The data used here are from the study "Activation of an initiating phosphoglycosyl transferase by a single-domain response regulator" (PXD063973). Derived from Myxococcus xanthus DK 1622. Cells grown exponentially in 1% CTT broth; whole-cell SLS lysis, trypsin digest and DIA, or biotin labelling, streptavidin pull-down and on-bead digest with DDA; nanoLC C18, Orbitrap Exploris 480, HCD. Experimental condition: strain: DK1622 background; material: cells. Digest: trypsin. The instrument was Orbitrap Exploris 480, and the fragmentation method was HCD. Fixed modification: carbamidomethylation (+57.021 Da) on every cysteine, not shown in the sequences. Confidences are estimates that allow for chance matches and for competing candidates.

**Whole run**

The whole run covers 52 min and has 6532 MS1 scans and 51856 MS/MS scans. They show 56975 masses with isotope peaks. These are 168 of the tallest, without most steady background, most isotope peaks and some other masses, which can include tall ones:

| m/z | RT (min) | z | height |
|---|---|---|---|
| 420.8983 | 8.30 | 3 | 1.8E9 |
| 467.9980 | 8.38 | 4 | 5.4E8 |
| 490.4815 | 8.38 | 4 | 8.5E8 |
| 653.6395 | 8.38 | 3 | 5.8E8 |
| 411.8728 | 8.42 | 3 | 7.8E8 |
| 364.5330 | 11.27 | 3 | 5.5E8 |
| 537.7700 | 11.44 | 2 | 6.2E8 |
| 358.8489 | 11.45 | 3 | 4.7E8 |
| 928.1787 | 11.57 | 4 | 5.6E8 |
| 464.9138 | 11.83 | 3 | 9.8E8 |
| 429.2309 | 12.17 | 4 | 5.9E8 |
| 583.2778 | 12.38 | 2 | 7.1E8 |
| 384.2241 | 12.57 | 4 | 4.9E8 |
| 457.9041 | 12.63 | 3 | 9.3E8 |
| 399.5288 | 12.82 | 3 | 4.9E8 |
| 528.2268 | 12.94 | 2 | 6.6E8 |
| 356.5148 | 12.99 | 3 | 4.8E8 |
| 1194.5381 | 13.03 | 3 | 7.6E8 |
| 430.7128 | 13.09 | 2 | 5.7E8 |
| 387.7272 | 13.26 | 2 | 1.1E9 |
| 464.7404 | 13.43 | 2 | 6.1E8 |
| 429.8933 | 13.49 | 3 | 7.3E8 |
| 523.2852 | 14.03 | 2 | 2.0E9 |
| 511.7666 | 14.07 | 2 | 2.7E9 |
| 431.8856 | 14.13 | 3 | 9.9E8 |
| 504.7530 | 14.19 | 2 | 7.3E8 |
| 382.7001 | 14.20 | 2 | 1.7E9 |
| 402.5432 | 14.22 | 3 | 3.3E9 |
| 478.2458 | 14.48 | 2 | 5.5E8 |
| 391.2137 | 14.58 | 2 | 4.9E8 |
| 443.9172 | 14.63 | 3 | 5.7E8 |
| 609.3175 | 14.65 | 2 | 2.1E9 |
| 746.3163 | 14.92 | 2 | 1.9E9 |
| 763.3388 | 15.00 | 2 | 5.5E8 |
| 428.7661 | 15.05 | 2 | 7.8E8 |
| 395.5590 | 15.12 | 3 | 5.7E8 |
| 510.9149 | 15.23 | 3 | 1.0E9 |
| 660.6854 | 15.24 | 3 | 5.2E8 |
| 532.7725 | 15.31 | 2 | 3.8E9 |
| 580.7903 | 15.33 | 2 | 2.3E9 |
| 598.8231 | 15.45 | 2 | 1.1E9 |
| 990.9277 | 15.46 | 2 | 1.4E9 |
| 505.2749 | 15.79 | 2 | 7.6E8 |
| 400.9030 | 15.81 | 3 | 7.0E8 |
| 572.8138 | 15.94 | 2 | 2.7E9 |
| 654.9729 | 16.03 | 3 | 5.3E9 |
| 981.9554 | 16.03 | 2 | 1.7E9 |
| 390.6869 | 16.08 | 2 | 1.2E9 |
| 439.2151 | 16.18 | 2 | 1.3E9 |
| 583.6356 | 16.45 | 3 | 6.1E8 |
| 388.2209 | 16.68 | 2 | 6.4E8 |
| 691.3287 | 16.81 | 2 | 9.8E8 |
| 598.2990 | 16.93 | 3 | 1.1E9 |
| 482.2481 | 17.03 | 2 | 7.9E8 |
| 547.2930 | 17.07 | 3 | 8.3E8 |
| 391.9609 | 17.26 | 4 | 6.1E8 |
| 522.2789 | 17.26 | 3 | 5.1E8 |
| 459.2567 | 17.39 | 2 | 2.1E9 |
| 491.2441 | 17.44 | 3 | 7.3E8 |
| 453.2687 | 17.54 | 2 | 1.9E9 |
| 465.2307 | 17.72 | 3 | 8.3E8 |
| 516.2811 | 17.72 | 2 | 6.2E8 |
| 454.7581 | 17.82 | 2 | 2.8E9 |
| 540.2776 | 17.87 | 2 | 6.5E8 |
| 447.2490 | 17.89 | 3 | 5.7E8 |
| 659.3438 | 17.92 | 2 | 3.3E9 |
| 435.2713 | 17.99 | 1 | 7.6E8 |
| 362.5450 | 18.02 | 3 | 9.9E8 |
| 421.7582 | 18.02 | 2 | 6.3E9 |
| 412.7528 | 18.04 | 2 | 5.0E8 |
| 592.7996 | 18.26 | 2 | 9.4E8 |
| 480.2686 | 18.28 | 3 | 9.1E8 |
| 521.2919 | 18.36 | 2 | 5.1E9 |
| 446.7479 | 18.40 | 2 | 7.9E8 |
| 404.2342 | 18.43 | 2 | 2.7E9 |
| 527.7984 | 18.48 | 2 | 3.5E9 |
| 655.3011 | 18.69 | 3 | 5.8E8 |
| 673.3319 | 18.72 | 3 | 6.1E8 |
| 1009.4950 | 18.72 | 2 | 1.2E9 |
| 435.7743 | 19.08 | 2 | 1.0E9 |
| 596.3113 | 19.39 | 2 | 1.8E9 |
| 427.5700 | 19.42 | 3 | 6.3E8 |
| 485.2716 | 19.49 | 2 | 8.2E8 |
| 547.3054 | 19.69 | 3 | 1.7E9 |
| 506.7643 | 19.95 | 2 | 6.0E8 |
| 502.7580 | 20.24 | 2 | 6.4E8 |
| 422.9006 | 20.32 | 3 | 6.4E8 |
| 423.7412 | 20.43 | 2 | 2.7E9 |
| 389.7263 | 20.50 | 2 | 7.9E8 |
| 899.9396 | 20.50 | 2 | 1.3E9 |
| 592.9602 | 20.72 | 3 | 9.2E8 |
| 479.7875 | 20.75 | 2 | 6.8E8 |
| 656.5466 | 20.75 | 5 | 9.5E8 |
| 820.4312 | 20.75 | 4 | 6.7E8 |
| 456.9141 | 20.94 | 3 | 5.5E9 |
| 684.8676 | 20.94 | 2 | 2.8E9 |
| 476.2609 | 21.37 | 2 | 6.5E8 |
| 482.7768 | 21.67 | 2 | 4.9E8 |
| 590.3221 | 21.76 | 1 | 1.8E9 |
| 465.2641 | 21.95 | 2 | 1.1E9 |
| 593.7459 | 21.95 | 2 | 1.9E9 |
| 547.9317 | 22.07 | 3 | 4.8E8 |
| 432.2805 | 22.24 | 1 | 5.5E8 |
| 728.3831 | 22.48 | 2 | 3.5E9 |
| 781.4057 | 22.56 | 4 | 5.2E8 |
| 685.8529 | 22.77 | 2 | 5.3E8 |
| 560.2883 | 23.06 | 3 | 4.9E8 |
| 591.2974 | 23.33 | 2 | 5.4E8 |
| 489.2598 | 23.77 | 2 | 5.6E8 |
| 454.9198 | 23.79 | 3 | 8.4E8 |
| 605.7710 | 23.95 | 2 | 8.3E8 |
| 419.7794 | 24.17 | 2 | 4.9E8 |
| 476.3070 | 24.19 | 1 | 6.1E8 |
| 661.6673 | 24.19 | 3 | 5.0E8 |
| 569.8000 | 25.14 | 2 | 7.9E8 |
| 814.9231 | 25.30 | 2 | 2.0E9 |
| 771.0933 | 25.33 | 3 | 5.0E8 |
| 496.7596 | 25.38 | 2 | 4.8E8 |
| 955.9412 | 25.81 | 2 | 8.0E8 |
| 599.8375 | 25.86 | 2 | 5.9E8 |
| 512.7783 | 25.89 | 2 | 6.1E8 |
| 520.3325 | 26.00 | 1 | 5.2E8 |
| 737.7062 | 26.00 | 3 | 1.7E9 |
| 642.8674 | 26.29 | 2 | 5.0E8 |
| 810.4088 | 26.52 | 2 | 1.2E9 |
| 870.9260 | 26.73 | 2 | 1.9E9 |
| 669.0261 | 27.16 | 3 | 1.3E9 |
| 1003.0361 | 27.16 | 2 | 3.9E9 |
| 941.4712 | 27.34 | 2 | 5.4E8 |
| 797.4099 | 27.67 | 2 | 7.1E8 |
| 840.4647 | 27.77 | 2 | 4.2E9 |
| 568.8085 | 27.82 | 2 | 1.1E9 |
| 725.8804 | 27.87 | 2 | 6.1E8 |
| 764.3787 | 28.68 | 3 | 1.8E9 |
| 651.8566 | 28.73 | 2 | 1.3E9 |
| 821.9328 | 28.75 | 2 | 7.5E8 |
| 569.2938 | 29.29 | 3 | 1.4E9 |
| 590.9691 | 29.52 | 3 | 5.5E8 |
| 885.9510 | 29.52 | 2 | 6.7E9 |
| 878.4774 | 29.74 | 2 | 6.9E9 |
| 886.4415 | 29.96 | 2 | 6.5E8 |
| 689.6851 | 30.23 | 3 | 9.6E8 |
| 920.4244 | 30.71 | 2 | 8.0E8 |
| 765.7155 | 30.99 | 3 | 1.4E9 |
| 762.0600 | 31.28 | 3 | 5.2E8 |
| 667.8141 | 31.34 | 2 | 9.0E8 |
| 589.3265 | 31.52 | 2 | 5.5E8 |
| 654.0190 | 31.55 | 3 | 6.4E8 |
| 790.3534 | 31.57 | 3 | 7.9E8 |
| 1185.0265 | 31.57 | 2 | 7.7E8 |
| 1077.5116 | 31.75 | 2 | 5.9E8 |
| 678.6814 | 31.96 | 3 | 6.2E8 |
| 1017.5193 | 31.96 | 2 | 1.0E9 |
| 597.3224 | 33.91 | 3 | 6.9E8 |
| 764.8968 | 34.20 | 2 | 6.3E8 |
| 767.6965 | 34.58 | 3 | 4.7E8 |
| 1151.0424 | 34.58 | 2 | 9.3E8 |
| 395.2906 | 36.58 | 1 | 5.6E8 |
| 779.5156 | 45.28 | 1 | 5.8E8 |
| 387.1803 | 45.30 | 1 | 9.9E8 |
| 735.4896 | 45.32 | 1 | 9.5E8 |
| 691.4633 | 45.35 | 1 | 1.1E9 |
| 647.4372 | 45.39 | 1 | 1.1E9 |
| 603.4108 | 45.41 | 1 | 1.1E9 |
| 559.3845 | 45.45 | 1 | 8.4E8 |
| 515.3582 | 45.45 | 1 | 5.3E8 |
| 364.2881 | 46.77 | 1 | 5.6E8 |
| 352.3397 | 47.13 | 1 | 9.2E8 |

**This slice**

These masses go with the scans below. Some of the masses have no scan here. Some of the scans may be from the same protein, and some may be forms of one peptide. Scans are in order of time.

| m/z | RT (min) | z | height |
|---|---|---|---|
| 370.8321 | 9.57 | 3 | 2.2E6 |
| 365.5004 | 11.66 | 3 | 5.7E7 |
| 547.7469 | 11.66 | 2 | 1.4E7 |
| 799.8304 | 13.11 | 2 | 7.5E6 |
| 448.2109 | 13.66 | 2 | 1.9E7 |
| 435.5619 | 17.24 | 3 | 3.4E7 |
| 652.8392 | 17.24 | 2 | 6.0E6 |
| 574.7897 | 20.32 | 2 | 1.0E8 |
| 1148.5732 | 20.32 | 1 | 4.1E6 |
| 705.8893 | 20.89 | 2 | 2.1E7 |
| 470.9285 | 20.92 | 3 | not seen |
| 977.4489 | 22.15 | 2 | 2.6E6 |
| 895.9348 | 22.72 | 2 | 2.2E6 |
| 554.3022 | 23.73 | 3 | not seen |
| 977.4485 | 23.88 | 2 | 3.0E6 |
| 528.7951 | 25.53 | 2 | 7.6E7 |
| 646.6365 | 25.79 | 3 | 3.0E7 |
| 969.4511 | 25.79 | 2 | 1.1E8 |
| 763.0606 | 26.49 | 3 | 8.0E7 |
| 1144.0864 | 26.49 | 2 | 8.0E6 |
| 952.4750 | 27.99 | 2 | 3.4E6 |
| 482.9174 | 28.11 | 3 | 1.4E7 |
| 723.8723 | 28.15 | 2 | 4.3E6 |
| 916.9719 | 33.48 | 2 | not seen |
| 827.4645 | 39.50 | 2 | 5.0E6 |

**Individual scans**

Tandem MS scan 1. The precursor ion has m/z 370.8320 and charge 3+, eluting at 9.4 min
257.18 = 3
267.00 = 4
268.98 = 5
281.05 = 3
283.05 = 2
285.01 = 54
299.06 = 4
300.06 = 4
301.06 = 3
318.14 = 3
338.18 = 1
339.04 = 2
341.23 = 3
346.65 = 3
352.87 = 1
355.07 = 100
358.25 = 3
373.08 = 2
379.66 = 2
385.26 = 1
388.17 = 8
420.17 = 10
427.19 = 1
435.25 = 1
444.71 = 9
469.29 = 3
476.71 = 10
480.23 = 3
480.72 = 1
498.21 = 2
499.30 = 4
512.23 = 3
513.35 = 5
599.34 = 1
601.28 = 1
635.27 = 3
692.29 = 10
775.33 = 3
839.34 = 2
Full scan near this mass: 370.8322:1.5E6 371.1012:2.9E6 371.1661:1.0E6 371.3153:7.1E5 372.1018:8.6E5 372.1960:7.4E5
Labelled peaks: y2 338.18, y3 498.21, y4 635.27, y4²⁺ 318.14, y5 692.29, y5²⁺ 346.65, y6 839.34, y6²⁺ 420.17, y7²⁺ 476.71, y8²⁺ 512.23, y6-CH4SO 775.33, y6-CH4SO²⁺ 388.17, y7-CH4SO²⁺ 444.71, y8-CH4SO²⁺ 480.23
Hits:
- SALM[+15.9949]GHCYR | 99%

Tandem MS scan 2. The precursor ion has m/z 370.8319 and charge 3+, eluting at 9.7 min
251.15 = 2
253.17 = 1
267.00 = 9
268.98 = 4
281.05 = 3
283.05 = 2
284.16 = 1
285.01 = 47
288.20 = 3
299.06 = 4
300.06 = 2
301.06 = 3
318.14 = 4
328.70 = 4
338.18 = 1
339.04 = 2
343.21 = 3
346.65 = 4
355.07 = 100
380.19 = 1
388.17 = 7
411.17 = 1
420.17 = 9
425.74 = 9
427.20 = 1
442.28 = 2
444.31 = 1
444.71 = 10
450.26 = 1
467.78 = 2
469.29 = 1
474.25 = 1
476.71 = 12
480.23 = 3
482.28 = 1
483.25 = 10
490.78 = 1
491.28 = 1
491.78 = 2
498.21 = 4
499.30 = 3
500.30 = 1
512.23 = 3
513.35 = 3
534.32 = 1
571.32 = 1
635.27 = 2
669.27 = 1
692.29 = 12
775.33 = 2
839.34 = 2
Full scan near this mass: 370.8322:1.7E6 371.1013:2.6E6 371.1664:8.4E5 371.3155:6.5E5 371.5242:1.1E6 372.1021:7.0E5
Same precursor as scan 1 and at about the same time. Shared peaks include scan 1's y4, y4²⁺, y5, y5²⁺, y6, y6²⁺, y7²⁺ and y8²⁺.
Labelled peaks: y2 338.18, y3 498.21, y4 635.27, y4²⁺ 318.14, y5 692.29, y5²⁺ 346.65, y6 839.34, y6²⁺ 420.17, y7²⁺ 476.71, y8²⁺ 512.23, y6-CH4SO 775.33, y6-CH4SO²⁺ 388.17, y7-CH4SO²⁺ 444.71, y8-CH4SO²⁺ 480.23
Hits:
- SALM[+15.9949]GHCYR | 99%

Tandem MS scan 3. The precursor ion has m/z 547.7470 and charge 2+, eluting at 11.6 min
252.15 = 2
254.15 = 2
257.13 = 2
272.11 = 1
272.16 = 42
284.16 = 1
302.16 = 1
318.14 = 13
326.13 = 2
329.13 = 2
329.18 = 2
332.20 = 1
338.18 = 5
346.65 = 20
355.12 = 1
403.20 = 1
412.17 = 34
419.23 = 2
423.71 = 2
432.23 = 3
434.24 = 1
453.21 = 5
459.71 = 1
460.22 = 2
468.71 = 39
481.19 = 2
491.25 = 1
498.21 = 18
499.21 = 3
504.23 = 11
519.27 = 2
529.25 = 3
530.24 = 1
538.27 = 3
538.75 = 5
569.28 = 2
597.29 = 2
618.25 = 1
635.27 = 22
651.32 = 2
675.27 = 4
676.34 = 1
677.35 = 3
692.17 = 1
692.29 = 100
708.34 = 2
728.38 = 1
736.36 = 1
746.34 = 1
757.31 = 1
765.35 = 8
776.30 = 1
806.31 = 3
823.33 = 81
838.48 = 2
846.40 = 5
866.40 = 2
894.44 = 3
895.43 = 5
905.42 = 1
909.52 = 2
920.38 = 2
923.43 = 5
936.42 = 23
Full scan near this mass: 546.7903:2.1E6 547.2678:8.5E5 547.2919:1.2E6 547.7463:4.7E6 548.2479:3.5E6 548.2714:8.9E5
Against scan 2, this peptide measures about 15.99 Da lighter. Recurring here: scan 2's y2, y3, y4, y4²⁺, y5 and y5²⁺. Shifted by that mass, divided by the ion's charge: scan 2's y6 to 823.33, y6²⁺ to 412.17, y7²⁺ to 468.71, y8²⁺ to 504.23.
Labelled peaks: y2 338.18, y3 498.21, y4 635.27, y4²⁺ 318.14, y5 692.29, y5²⁺ 346.65, y6 823.33, y6²⁺ 412.17, y7 936.42, y7²⁺ 468.71, y8²⁺ 504.23, b3 272.16, b4 403.20, b5 460.22, b7 757.31, b8 920.38, y3-NH3 481.19, y4-NH3 618.25, y5-NH3 675.27, y6-NH3 806.31, b3-H2O 254.15, a5 432.23, int LMG 302.16, int MGH 326.13, int GHC 355.12
Hits:
- SALMGHCYR | 99%

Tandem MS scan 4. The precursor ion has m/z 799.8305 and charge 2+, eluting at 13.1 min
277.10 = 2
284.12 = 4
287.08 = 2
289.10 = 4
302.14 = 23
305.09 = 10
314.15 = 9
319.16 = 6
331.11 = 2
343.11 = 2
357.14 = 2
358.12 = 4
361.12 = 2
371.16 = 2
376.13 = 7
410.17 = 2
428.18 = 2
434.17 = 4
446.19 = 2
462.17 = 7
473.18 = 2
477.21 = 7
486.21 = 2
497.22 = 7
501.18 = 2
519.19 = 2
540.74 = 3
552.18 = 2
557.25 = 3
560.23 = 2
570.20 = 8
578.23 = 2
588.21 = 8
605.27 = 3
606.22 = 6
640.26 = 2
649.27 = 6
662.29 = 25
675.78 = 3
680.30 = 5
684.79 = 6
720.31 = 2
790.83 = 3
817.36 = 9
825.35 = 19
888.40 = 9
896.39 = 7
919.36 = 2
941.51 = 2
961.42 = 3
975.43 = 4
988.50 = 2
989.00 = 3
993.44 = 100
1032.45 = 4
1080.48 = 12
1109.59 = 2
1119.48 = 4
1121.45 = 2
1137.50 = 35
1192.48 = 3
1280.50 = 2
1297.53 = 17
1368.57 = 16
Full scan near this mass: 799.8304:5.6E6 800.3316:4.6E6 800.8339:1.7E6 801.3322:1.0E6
Labelled peaks: y3 314.15, y4 477.21, y5 605.27, y6 662.29, y7 825.35, y8 896.39, y9 993.44, y9²⁺ 497.22, y10 1080.48, y10²⁺ 540.74, y11 1137.50, y12 1297.53, y12²⁺ 649.27, y13 1368.57, y13²⁺ 684.79, b3 302.14, b4 462.17, b5 519.19, b6 606.22, y9-H2O 975.43, y11-H2O 1119.48, y12-NH3 1280.50, y12-H2O²⁺ 640.26, y13-H2O²⁺ 675.78, b3-H2O 284.12, b5-H2O 501.18, b6-H2O 588.21, b9-H2O 919.36, a4 434.17, a6 578.23, p-H2O²⁺ 790.83, int CGS-H2O 287.08, int ACG 289.10, int CGS 305.09, int EAC-H2O 343.11, int EAC 361.12, int ACGS 376.13, int GQYH 486.21, int PAYGQY 680.30
Hits:
- TEACGSPAYGQYHAS | 99%

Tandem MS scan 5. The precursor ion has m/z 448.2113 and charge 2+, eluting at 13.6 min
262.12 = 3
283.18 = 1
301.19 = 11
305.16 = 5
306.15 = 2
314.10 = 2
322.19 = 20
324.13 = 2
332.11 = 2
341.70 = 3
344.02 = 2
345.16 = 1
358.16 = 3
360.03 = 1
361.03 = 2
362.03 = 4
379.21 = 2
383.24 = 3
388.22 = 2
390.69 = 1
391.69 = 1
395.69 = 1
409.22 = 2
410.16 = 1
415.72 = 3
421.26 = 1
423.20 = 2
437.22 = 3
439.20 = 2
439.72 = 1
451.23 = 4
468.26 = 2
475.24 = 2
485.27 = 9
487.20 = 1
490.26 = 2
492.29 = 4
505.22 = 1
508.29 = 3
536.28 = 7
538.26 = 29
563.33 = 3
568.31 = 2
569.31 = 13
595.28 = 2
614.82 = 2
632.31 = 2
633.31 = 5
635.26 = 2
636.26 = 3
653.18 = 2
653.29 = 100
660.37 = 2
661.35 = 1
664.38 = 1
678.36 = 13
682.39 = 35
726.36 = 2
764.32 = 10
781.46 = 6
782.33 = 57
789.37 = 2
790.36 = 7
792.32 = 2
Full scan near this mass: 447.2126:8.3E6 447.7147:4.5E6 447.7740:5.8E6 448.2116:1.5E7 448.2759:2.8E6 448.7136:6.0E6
Labelled peaks: y2 322.19, y3 451.23, y4 538.26, y5 653.29, y6 782.33, b3 358.16, y2-NH3 305.16, y5-NH3 636.26, y6-H2O 764.32, p-H2O²⁺ 439.20, int EDS-H2O 314.10, int EDS 332.11
Hits:
- LEDSEFR | 99%
Probably co-isolated: NFM[+15.9949]PSPGK/2 at m/z 447.21, with b2 262.12, y3 301.19, y4 388.22, y5 485.27, y6 632.31

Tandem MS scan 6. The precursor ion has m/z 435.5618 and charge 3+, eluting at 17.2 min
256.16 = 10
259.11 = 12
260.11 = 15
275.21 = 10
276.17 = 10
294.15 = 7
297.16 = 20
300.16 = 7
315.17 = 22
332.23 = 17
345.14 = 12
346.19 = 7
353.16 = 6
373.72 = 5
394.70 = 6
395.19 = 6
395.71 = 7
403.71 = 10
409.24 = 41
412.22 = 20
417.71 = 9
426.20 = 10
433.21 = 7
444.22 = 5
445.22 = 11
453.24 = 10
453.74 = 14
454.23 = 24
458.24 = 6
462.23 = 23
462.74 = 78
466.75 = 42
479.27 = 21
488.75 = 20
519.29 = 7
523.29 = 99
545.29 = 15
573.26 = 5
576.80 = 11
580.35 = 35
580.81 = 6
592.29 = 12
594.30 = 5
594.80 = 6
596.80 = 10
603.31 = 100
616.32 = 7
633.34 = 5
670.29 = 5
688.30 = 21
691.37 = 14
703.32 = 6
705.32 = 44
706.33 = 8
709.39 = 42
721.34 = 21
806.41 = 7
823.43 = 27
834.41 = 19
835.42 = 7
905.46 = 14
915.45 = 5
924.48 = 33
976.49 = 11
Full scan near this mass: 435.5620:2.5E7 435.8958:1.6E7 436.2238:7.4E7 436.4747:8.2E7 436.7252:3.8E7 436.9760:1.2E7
Labelled peaks: y6 633.34, y7²⁺ 373.72, y8²⁺ 409.24, y9²⁺ 466.75, y10²⁺ 523.29, y11²⁺ 603.31, b2 260.11, y6-NH3 616.32, y11-H2O²⁺ 594.30, int LDA 300.16, y11-H2O²⁺ M+1 594.80
Hits:
- VCLDALSASGRR | 99%
Probably co-isolated: GKEFQDITNETFKGK/4 at m/z 436.22, with b3 315.17, y3 332.23, b4 462.23, y5 580.35, b6 705.32, y6 709.39, y7 823.43, y8 924.48

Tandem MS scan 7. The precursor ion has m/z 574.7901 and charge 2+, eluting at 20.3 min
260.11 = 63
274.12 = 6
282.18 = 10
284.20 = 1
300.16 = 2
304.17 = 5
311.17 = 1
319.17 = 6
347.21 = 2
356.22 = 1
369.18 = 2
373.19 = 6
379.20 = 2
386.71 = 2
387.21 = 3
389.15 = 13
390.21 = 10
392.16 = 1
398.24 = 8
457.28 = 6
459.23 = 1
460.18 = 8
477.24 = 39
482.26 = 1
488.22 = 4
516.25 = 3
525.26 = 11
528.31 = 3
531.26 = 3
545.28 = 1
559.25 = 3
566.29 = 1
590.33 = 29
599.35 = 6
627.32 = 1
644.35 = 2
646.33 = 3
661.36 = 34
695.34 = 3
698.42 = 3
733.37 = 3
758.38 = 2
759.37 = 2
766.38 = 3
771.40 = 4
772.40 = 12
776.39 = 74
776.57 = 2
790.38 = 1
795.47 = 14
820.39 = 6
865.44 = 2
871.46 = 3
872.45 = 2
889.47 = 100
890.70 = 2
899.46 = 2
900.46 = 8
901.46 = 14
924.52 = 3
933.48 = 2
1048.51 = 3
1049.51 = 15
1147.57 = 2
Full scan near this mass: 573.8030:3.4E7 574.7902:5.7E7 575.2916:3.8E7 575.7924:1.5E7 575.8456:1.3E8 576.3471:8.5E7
Relative to scan 6, the neutral mass is about 156.10 Da lighter. The peaks in common include scan 6's b2. Shifted by that mass, divided by the ion's charge: scan 6's y6 to 477.24 (y5 here), y11²⁺ to 525.26 (y10²⁺ here).
Labelled peaks: y3 319.17, y4 390.21, y5 477.24, y6 590.33, y7 661.36, y8 776.39, y9 889.47, y10 1049.51, y10²⁺ 525.26, b2 260.11, b3 373.19, b4 488.22, b5 559.25, b7 759.37, y5-H2O 459.23, y8-H2O 758.38, y9-H2O 871.46, y9-NH3 872.45, y10-H2O²⁺ 516.25, a5 531.26, int CL 274.12, int LDA 300.16, int CLD 389.15
Hits:
- VCLDALSASGR | 99%
Probably co-isolated: LANNYVDISSGSAHFK/3 at m/z 574.95, with y6 646.33, y7 733.37, b7 790.38, y8 820.39, y9 933.48, y10 1048.51, y11 1147.57

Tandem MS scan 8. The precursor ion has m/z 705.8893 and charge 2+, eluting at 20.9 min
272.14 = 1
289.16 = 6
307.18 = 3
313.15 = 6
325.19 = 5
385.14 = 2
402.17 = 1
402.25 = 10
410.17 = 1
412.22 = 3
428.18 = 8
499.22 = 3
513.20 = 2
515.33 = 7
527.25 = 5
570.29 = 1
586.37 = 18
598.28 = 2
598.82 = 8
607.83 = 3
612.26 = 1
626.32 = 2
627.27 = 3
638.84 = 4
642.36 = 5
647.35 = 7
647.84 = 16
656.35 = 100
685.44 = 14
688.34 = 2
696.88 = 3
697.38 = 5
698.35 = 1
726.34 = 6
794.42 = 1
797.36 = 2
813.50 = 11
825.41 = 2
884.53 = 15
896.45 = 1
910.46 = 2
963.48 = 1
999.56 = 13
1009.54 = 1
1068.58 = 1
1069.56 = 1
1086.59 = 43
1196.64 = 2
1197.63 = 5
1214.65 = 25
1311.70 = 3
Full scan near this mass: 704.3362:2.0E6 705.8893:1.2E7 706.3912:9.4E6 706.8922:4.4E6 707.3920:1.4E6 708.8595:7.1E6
Labelled peaks: y2 289.16, y3 402.25, y4 515.33, y5 586.37, y6 685.44, y7 813.50, y8 884.53, y9 999.56, y10 1086.59, y11 1214.65, y11²⁺ 607.83, y12 1311.70, y12²⁺ 656.35, b3 325.19, b4 412.22, b5 527.25, b6 598.28, b7 726.34, b8 825.41, b9 896.45, b10 1009.54, y2-NH3 272.14, y10-H2O 1068.58, y10-NH3 1069.56, y11-H2O 1196.64, y11-NH3 1197.63, y11-H2O²⁺ 598.82, y12-H2O²⁺ 647.35, y12-NH3²⁺ 647.84, b3-H2O 307.18, a6 570.29, a7 698.35, p-H2O²⁺ 696.88, p-NH3²⁺ 697.38, int PQS 313.15, int QSDA 402.17, int PQSD 428.18, int PQSDA 499.22
Hits:
- VPQSDAQVALLNR | 99%

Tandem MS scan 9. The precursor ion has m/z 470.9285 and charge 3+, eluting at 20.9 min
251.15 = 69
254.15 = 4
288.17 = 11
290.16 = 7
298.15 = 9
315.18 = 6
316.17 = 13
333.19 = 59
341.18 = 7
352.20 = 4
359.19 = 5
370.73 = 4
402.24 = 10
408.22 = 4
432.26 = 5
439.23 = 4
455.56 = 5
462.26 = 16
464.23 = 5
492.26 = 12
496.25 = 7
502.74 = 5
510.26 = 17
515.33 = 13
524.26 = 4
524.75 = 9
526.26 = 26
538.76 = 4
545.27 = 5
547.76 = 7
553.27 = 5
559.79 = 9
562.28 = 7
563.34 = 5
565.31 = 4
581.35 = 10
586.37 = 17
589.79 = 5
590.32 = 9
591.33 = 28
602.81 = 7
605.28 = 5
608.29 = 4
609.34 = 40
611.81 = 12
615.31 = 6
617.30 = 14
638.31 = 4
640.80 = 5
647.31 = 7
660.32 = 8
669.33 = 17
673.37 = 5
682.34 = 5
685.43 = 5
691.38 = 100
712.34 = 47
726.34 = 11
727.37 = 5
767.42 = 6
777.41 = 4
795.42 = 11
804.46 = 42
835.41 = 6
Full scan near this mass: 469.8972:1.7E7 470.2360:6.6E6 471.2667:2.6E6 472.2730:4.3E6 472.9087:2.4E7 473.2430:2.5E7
Same neutral mass as scan 8, at another charge and at about the same time. Recurring here: scan 8's b7, y3, y4, y5 and y6.
Labelled peaks: y3 402.24, y4 515.33, y5 586.37, y6 685.43, b7 726.34
Hits:
- VPQSDAQVALLNR | 90%

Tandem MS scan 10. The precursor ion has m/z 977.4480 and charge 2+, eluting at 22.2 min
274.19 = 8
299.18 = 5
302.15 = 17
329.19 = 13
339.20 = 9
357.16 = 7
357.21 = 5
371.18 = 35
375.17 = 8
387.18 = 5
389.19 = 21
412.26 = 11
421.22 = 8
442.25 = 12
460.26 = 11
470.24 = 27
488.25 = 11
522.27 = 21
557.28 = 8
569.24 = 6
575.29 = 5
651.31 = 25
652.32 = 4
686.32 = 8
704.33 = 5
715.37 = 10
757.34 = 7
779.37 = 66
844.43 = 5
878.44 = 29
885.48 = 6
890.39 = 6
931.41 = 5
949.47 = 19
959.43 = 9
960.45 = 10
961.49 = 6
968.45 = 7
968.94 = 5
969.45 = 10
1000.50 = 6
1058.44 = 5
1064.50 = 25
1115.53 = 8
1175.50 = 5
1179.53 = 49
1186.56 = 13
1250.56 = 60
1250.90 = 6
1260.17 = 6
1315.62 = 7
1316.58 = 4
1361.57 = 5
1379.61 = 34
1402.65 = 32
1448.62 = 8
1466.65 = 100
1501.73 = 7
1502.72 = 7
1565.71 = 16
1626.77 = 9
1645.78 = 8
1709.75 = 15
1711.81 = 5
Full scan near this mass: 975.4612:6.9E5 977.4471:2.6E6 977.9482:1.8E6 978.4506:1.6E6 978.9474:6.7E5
Labelled peaks: y2 274.19, y3 421.22, y4 522.27, y5 651.31, y6 779.37, y7 878.44, y8 949.47, y9 1064.50, y10 1179.53, y11 1250.56, y12 1379.61, y13 1466.65, y14 1565.71, y16 1709.75, b3 302.15, b4 389.19, b5 488.25, b6 575.29, b7 704.33, b9 890.39, b12 1175.50, y6-CH4SO 715.37, y8-CH4SO 885.48, y9-CH4SO 1000.50, y10-CH4SO 1115.53, y12-CH4SO 1315.62, y12-H2O 1361.57, y13-CH4SO 1402.65, y13-H2O 1448.62, b4-H2O 371.18, b5-H2O 470.24, b6-H2O 557.28, b7-H2O 686.32, b8-H2O 757.34, b11-H2O 1058.44, a5 460.26, p-H2O²⁺ 968.45, p-NH3²⁺ 968.94, int LGSV 357.21
Hits:
- MLGSVSEADDAVQETM[+15.9949]VR | 99%

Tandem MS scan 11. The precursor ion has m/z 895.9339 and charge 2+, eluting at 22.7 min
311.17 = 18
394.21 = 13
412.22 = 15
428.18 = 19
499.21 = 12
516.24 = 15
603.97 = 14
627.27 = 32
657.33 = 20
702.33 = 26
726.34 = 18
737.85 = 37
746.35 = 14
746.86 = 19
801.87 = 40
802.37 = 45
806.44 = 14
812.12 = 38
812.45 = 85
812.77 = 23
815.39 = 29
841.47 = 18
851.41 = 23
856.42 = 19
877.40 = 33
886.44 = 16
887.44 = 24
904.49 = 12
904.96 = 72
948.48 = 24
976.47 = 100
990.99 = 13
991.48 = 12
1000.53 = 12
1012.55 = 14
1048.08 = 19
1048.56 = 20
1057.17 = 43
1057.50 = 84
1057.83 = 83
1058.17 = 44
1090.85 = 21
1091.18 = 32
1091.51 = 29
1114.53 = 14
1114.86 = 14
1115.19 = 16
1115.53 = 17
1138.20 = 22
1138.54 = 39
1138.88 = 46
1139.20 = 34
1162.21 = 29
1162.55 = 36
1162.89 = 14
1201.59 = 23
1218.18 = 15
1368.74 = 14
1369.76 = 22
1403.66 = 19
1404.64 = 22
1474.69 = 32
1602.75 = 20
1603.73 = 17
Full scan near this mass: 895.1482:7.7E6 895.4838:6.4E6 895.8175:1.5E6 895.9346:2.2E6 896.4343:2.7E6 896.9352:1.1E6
Labelled peaks: y8 815.39, b7 877.40, b8 976.47, b10 1201.59, b12 1403.66, b12²⁺ 702.33, b13 1474.69, b13²⁺ 737.85, b14 1602.75, b14²⁺ 801.87, b15²⁺ 851.41, a8 948.48, int VPQS 412.22, int PQSD 428.18, int PQSDA 499.21, int PQSDAQ 627.27, b14²⁺ M+1 802.37
Hits:
- LEDSEFRVPQSDAQVA | 80%

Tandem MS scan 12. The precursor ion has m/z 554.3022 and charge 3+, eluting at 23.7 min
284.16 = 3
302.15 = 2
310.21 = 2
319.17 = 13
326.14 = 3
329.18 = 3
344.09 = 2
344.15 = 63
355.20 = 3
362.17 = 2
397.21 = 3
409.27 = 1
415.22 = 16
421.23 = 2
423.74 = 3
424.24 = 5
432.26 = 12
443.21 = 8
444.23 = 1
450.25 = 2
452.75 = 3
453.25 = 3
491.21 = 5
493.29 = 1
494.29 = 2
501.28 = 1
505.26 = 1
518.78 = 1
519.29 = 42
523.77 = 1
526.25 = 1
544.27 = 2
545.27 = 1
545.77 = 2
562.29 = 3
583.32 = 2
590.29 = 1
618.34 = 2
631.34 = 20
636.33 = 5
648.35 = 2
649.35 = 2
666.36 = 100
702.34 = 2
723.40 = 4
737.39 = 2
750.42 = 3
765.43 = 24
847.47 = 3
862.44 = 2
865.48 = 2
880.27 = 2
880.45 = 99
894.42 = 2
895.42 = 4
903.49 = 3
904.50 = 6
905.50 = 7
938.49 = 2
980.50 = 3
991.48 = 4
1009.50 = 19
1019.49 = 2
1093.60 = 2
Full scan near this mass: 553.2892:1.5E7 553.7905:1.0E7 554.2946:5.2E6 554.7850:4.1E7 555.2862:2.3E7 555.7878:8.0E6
Labelled peaks: y7 737.39, y8 865.48, y9 980.50, y10 1093.60, y12²⁺ 631.34, y14²⁺ 723.40, b3 329.18, y8-H2O 847.47, y8-H2O²⁺ 424.24
Hits:
- TNLAPALDKGADVFTK | 90%

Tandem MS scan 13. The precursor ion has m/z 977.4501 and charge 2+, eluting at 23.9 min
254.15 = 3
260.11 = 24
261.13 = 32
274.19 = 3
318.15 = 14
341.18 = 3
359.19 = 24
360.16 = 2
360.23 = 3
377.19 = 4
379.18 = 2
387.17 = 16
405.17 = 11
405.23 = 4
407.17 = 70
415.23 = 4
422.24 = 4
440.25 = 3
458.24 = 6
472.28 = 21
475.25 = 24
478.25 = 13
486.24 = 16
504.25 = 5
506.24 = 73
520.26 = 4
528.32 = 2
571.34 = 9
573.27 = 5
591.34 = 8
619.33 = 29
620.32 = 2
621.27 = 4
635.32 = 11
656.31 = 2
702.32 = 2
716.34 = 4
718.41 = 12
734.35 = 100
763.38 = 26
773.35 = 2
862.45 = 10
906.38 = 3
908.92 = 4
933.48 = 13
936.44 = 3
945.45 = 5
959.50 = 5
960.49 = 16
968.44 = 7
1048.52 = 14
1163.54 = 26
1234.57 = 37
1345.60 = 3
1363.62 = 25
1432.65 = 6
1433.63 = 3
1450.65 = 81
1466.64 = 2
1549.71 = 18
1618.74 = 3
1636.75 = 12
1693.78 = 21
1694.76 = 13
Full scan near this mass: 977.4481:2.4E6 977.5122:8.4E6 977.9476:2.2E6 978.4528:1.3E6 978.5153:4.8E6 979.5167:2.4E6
Labelled peaks: y2 274.19, y3 405.23, y5 635.32, y6 763.38, y7 862.45, y8 933.48, y9 1048.52, y10 1163.54, y11 1234.57, y12 1363.62, y13 1450.65, y14 1549.71, y15 1636.75, y16 1693.78, b2 261.13, b3 318.15, b5 504.25, y12-H2O 1345.60, y13-H2O 1432.65, y13-NH3 1433.63, y15-H2O 1618.74, b3-CH4SO 254.15, b4-CH4SO 341.18, b4-H2O 387.17, b5-CH4SO 440.25, b5-H2O 486.24, b6-H2O 573.27, b7-H2O 702.32, b8-H2O 773.35, p-CH4SO²⁺ 945.45, p-H2O²⁺ 968.44
Hits:
- M[+15.9949]LGSVSEADDAVQETMVR | 99%

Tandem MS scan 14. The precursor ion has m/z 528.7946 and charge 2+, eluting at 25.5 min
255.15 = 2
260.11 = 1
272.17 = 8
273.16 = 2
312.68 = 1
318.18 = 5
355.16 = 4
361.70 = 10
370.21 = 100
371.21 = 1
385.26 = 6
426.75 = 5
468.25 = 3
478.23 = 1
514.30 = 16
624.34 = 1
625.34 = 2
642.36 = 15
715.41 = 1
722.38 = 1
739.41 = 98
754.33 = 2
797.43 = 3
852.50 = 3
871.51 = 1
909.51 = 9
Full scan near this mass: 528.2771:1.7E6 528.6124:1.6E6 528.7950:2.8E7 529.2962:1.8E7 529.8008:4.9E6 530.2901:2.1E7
Labelled peaks: y2 272.17, y3 385.26, y4 514.30, y5 642.36, y6 739.41, y6²⁺ 370.21, y7 852.50, y7²⁺ 426.75, y8 909.51, b3 318.18, y2-NH3 255.15, y5-H2O 624.34, y5-H2O²⁺ 312.68, y6-NH3 722.38, y6-NH3²⁺ 361.70, int PQE 355.16, int LPQE 468.25
Hits:
- FGLPQELPR | 99%

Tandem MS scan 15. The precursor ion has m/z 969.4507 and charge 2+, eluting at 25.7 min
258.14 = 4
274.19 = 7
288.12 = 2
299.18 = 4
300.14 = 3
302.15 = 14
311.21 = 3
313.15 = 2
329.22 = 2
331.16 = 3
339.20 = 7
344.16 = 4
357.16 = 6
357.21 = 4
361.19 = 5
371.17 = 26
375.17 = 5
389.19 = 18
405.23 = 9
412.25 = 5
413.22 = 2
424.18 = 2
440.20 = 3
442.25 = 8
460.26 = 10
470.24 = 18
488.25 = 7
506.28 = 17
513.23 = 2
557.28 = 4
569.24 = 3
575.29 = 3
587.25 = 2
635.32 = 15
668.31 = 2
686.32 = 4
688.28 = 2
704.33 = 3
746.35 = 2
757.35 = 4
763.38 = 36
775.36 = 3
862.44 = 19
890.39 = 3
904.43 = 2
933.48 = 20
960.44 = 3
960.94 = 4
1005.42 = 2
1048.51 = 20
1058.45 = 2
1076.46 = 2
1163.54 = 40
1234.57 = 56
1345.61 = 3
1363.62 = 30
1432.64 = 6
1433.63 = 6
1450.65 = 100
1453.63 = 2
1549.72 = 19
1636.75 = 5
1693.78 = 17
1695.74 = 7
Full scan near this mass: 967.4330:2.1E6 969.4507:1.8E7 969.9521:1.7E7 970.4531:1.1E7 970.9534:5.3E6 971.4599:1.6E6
Against scan 10, this peptide measures about 15.99 Da lighter. The peaks in common include scan 10's b3, b4, b5, b6, b7, b9 and y2. Moved by the same mass: scan 10's y3 to 405.23, y4 to 506.28, y5 to 635.32, y6 to 763.38, y7 to 862.44.
Labelled peaks: y2 274.19, y3 405.23, y4 506.28, y5 635.32, y6 763.38, y7 862.44, y8 933.48, y9 1048.51, y10 1163.54, y11 1234.57, y12 1363.62, y13 1450.65, y14 1549.72, y15 1636.75, y16 1693.78, b3 302.15, b4 389.19, b5 488.25, b6 575.29, b7 704.33, b8 775.36, b9 890.39, b10 1005.42, b11 1076.46, y6-NH3 746.35, y12-H2O 1345.61, y13-NH3 1433.63, b4-H2O 371.17, b5-H2O 470.24, b6-H2O 557.28, b7-H2O 686.32, b8-H2O 757.35, b11-H2O 1058.45, a4 361.19, a5 460.26, p-NH3²⁺ 960.94, int LGS 258.14, int SEA 288.12, int GSVS 331.16, int LGSV 357.21
Hits:
- MLGSVSEADDAVQETMVR | 99%

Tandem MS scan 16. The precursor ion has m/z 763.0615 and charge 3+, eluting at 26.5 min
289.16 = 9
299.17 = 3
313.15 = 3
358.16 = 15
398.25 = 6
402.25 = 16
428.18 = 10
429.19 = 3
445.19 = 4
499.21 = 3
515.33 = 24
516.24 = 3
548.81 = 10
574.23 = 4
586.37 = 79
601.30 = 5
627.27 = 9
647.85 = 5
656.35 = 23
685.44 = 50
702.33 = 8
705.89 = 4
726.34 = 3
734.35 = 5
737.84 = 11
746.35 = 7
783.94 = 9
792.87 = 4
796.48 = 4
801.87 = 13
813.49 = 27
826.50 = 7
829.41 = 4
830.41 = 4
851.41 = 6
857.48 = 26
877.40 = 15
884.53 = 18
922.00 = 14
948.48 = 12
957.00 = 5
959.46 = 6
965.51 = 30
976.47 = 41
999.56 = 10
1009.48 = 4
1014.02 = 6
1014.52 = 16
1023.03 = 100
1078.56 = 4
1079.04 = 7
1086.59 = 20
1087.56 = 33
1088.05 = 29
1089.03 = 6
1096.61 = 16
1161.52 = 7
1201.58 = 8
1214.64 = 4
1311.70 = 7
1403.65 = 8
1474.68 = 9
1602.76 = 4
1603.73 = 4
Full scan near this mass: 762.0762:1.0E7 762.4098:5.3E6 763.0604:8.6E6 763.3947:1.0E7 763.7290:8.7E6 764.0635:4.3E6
Relative to scan 8, this peptide measures about 876.40 Da heavier. Shared peaks include scan 8's y6, y7, y8, y9, y10, y11, y12 and y12²⁺. Shifted by that mass: that scan's b3 to 1201.58 (b10 here), b5 to 1403.65 (b12 here), b6 to 1474.68 (b13 here), b7 to 1602.76 (b14 here).
Labelled peaks: y2 289.16, y3 402.25, y4 515.33, y5 586.37, y6 685.44, y7 813.49, y8 884.53, y9 999.56, y10 1086.59, y11 1214.64, y12 1311.70, y12²⁺ 656.35, y13²⁺ 705.89, y14²⁺ 783.94, y15²⁺ 857.48, y16²⁺ 922.00, y17²⁺ 965.51, y18²⁺ 1023.03, b3 358.16, b4 445.19, b5 574.23, b7 877.40, b8 976.47, b10 1201.58, b10²⁺ 601.30, b12 1403.65, b12²⁺ 702.33, b13 1474.68, b13²⁺ 737.84, b14 1602.76, b14²⁺ 801.87, b15²⁺ 851.41, y12-NH3²⁺ 647.85, y17-NH3²⁺ 957.00, y18-H2O²⁺ 1014.02, y18-NH3²⁺ 1014.52, y19-NH3²⁺ 1079.04, b14-H2O²⁺ 792.87, a8 948.48, int AQV 299.17, int PQS 313.15, int PQSD 428.18, int PQSDA 499.21, int PQSDAQ 627.27
Hits:
- LEDSEFRVPQSDAQVALLNR | 99%

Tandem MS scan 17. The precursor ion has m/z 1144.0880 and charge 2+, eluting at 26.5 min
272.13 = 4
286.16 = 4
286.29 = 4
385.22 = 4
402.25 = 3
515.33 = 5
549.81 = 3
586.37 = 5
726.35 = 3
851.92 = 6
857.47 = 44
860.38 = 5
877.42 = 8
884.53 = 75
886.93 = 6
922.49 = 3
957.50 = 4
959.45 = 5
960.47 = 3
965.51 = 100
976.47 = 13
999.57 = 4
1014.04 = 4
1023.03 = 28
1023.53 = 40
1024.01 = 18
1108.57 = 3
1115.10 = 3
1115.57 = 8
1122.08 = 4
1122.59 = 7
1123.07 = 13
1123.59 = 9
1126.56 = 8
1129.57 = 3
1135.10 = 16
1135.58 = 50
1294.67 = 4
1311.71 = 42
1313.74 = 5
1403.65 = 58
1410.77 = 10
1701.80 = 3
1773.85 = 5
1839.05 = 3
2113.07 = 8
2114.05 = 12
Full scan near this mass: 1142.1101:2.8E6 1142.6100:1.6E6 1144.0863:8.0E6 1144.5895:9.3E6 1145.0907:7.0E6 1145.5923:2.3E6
Same neutral mass as scan 16, in a different charge state and at about the same time. Shared peaks include that scan's y4, y5, y8, y9, y12, y15²⁺, y17²⁺ and y18²⁺.
Labelled peaks: y3 402.25, y4 515.33, y5 586.37, y8 884.53, y9 999.57, y12 1311.71, y13 1410.77, y15²⁺ 857.47, y17²⁺ 965.51, y18²⁺ 1023.03, b7 877.42, b8 976.47, b12 1403.65, b15 1701.80, b16²⁺ 886.93, b19 2113.07, y2-NH3 272.13, y3-NH3 385.22, y12-NH3 1294.67, y18-H2O²⁺ 1014.04, b7-NH3 860.38, b8-NH3 959.45, p-H2O²⁺ 1135.10, p-NH3²⁺ 1135.58, y18²⁺ M+1 1023.53
Hits:
- LEDSEFRVPQSDAQVALLNR | 99%

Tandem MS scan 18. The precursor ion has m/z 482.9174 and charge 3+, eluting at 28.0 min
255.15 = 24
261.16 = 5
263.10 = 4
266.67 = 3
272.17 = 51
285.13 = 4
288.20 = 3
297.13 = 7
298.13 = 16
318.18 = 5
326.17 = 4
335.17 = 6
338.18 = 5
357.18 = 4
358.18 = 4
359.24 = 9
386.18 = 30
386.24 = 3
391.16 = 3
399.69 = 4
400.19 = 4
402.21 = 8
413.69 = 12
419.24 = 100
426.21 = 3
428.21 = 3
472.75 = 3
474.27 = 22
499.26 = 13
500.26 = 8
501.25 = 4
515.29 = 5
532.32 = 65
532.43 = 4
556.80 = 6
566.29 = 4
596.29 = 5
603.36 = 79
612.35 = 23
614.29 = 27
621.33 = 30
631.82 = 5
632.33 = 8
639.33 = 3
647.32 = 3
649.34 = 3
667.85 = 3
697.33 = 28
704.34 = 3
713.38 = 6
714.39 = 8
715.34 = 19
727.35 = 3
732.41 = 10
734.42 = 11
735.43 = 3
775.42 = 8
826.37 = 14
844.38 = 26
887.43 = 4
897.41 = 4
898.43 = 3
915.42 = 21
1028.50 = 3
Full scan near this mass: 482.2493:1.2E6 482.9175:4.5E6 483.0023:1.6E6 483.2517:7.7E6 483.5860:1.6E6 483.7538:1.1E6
Labelled peaks: y2 272.17, y3 419.24, y4 532.32, y4²⁺ 266.67, y5 603.36, y6 732.41, b3 386.18, b4 499.26, b5 614.29, b6 715.34, b6²⁺ 358.18, b7 844.38, b8 915.42, b9 1028.50, y2-NH3 255.15, y3-NH3 402.21, y4-NH3 515.29, y6-H2O 714.39, b5-H2O 596.29, b6-H2O 697.33, b7-H2O 826.37, b7-H2O²⁺ 413.69, b8-H2O 897.41, int FL 261.16, int HF 285.13
Hits:
- THFLDTEALFPR | 99%

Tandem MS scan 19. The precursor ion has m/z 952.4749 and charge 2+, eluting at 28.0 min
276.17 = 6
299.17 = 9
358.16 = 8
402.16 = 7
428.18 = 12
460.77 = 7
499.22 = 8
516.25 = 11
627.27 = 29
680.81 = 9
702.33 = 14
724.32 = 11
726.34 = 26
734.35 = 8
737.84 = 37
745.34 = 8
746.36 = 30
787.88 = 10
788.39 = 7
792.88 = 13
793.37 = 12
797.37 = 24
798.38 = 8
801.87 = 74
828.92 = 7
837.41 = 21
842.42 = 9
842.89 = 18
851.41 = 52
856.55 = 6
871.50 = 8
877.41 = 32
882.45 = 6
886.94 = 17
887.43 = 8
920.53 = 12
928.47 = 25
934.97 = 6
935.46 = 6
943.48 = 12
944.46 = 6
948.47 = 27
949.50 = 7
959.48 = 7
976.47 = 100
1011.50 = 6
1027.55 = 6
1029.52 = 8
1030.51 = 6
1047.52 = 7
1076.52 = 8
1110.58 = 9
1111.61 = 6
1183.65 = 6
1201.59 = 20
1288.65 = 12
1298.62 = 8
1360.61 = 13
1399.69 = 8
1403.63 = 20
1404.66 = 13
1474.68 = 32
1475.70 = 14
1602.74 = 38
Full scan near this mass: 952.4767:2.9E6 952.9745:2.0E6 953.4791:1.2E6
Against scan 17, this peptide measures about 383.23 Da lighter. Recurring here: that scan's b7, b8 and b16²⁺. Shifted by that mass: that scan's y12 to 928.47 (y9 here), y13 to 1027.55 (y10 here).
Labelled peaks: y9 928.47, y10 1027.55, y11 1183.65, b3 358.16, b7 877.41, b8 976.47, b10 1201.59, b12²⁺ 702.33, b13 1474.68, b13²⁺ 737.84, b14 1602.74, b14²⁺ 801.87, b15²⁺ 851.41, b16²⁺ 886.94, y16-NH3²⁺ 887.43, b15-NH3²⁺ 842.89, a8 948.47, p-H2O²⁺ 943.48, int AQV 299.17, int QSDA 402.16, int PQSD 428.18, int PQSDAQ 627.27
Hits:
- LEDSEFRVPQSDAQVAL | 99%

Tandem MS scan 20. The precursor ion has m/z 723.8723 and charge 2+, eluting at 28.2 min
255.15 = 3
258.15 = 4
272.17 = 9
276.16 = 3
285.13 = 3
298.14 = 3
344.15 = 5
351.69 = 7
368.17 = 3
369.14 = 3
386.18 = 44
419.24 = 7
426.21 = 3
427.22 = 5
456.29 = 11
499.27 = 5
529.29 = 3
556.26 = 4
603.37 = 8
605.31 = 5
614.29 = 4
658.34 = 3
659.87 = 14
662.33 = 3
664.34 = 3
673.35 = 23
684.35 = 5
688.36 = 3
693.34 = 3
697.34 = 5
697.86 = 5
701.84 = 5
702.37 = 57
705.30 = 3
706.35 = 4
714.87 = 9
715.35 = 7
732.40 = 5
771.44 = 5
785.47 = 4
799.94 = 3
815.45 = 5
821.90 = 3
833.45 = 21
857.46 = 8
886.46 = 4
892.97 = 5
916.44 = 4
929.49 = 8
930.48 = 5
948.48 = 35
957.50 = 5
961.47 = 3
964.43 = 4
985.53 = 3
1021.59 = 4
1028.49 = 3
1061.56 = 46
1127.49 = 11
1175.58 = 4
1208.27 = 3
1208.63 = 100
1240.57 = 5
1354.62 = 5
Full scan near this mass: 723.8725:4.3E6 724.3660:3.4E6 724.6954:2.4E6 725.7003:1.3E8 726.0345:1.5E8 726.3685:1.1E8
The same neutral mass as scan 18, at another charge and at about the same time. Shared peaks include that scan's b3, b4, b5, b9, y2, y3, y5 and y6.
Labelled peaks: y2 272.17, y3 419.24, y5 603.37, y6 732.40, y7 833.45, y8 948.48, y9 1061.56, y10 1208.63, y11²⁺ 673.35, b3 386.18, b4 499.27, b5 614.29, b9 1028.49, b10 1175.58, y2-NH3 255.15, y7-H2O 815.45, y11-H2O²⁺ 664.34, b3-H2O 368.17, p-H2O²⁺ 714.87, int HF 285.13
Hits:
- THFLDTEALFPR | 99%

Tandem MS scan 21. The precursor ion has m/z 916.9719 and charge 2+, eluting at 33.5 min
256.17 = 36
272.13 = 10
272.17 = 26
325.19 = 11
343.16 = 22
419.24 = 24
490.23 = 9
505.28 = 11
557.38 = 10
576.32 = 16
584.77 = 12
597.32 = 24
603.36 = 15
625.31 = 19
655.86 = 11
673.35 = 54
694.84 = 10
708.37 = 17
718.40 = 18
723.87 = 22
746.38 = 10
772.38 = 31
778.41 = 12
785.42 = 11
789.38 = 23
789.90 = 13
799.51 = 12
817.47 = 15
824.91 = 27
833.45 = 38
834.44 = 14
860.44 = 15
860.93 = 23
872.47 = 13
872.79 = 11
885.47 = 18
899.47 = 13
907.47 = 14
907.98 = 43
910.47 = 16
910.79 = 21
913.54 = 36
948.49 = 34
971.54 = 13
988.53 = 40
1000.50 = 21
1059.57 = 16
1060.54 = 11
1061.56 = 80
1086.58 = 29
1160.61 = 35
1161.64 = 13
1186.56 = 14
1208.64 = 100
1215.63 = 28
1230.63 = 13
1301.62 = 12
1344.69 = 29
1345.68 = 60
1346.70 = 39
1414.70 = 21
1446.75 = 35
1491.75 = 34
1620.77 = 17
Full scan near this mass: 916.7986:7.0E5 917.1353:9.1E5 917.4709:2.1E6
Compared with scan 18, this peptide measures about 386.20 Da heavier. Shared peaks include that scan's y2, y3 and y5. Shifted by that mass: scan 18's b3 to 772.38 (b7 here), b4 to 885.47 (b8 here), b5 to 1000.50 (b9 here), b8 to 1301.62 (b12 here), b9 to 1414.70 (b13 here).
Labelled peaks: y2 272.17, y3 419.24, y5 603.36, y7 833.45, y8 948.49, y9 1061.56, y10 1208.64, y11 1345.68, y11²⁺ 673.35, y12 1446.75, y12²⁺ 723.87, y14²⁺ 824.91, y15²⁺ 860.44, b3 256.17, b6 625.31, b7 772.38, b8 885.47, b9 1000.50, b12 1301.62, b13 1414.70, a6 597.32, p-H2O²⁺ 907.98
Hits:
- IAAMTHFLDTEALFPR | 99%

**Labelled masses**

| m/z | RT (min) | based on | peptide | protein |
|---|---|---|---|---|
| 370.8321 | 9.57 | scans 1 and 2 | SALM[+15.9949]GHCYR | RNA polymerase sigma-70 factor, ECF subfamily (Q1CZI0) |
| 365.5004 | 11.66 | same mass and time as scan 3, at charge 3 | SALMGHCYR | RNA polymerase sigma-70 factor, ECF subfamily (Q1CZI0) |
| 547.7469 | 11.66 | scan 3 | SALMGHCYR | RNA polymerase sigma-70 factor, ECF subfamily (Q1CZI0) |
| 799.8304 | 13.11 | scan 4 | TEACGSPAYGQYHAS | RNA polymerase sigma-70 factor, ECF subfamily (Q1CZI0) |
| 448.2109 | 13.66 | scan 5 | LEDSEFR | RNA polymerase sigma-70 factor, ECF subfamily (Q1CZI0) |
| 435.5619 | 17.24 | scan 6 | VCLDALSASGRR | RNA polymerase sigma-70 factor, ECF subfamily (Q1CZI0) |
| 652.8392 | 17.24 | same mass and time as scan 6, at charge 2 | VCLDALSASGRR | RNA polymerase sigma-70 factor, ECF subfamily (Q1CZI0) |
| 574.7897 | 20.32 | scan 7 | VCLDALSASGR | RNA polymerase sigma-70 factor, ECF subfamily (Q1CZI0) |
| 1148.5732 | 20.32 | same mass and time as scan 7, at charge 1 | VCLDALSASGR | RNA polymerase sigma-70 factor, ECF subfamily (Q1CZI0) |
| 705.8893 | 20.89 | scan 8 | VPQSDAQVALLNR | RNA polymerase sigma-70 factor, ECF subfamily (Q1CZI0) |
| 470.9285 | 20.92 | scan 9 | VPQSDAQVALLNR | RNA polymerase sigma-70 factor, ECF subfamily (Q1CZI0) |
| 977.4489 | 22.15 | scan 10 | MLGSVSEADDAVQETM[+15.9949]VR | RNA polymerase sigma-70 factor, ECF subfamily (Q1CZI0) |
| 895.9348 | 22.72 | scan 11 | LEDSEFRVPQSDAQVA (uncertain) | RNA polymerase sigma-70 factor, ECF subfamily (Q1CZI0), if the peptide is right |
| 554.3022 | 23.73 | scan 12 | TNLAPALDKGADVFTK | exoD |
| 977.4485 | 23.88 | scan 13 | M[+15.9949]LGSVSEADDAVQETMVR | RNA polymerase sigma-70 factor, ECF subfamily (Q1CZI0) |
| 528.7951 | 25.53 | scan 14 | FGLPQELPR | RNA polymerase sigma-70 factor, ECF subfamily (Q1CZI0) |
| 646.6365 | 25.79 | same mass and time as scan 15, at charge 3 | MLGSVSEADDAVQETMVR | RNA polymerase sigma-70 factor, ECF subfamily (Q1CZI0) |
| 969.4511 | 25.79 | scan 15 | MLGSVSEADDAVQETMVR | RNA polymerase sigma-70 factor, ECF subfamily (Q1CZI0) |
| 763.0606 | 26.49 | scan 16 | LEDSEFRVPQSDAQVALLNR | RNA polymerase sigma-70 factor, ECF subfamily (Q1CZI0) |
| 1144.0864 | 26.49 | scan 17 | LEDSEFRVPQSDAQVALLNR | RNA polymerase sigma-70 factor, ECF subfamily (Q1CZI0) |
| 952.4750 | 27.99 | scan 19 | LEDSEFRVPQSDAQVAL | RNA polymerase sigma-70 factor, ECF subfamily (Q1CZI0) |
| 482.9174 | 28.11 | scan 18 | THFLDTEALFPR | RNA polymerase sigma-70 factor, ECF subfamily (Q1CZI0) |
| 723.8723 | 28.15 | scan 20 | THFLDTEALFPR | RNA polymerase sigma-70 factor, ECF subfamily (Q1CZI0) |
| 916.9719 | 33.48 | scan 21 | IAAMTHFLDTEALFPR | RNA polymerase sigma-70 factor, ECF subfamily (Q1CZI0) |
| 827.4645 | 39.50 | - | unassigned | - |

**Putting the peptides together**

- Scans 1, 2, 3, 4, 5, 6, 7, 8, 9, 10, 13, 14, 15, 16, 17, 18, 19, 20 and 21: 12 peptides of RNA polymerase sigma-70 factor, ECF subfamily (MXAN_6058, Q1CZI0). These scans cover residues 20-46, 71-82, 191-210, 267-281 and 302-326 of its 326 residues. Scan 11 may belong here too.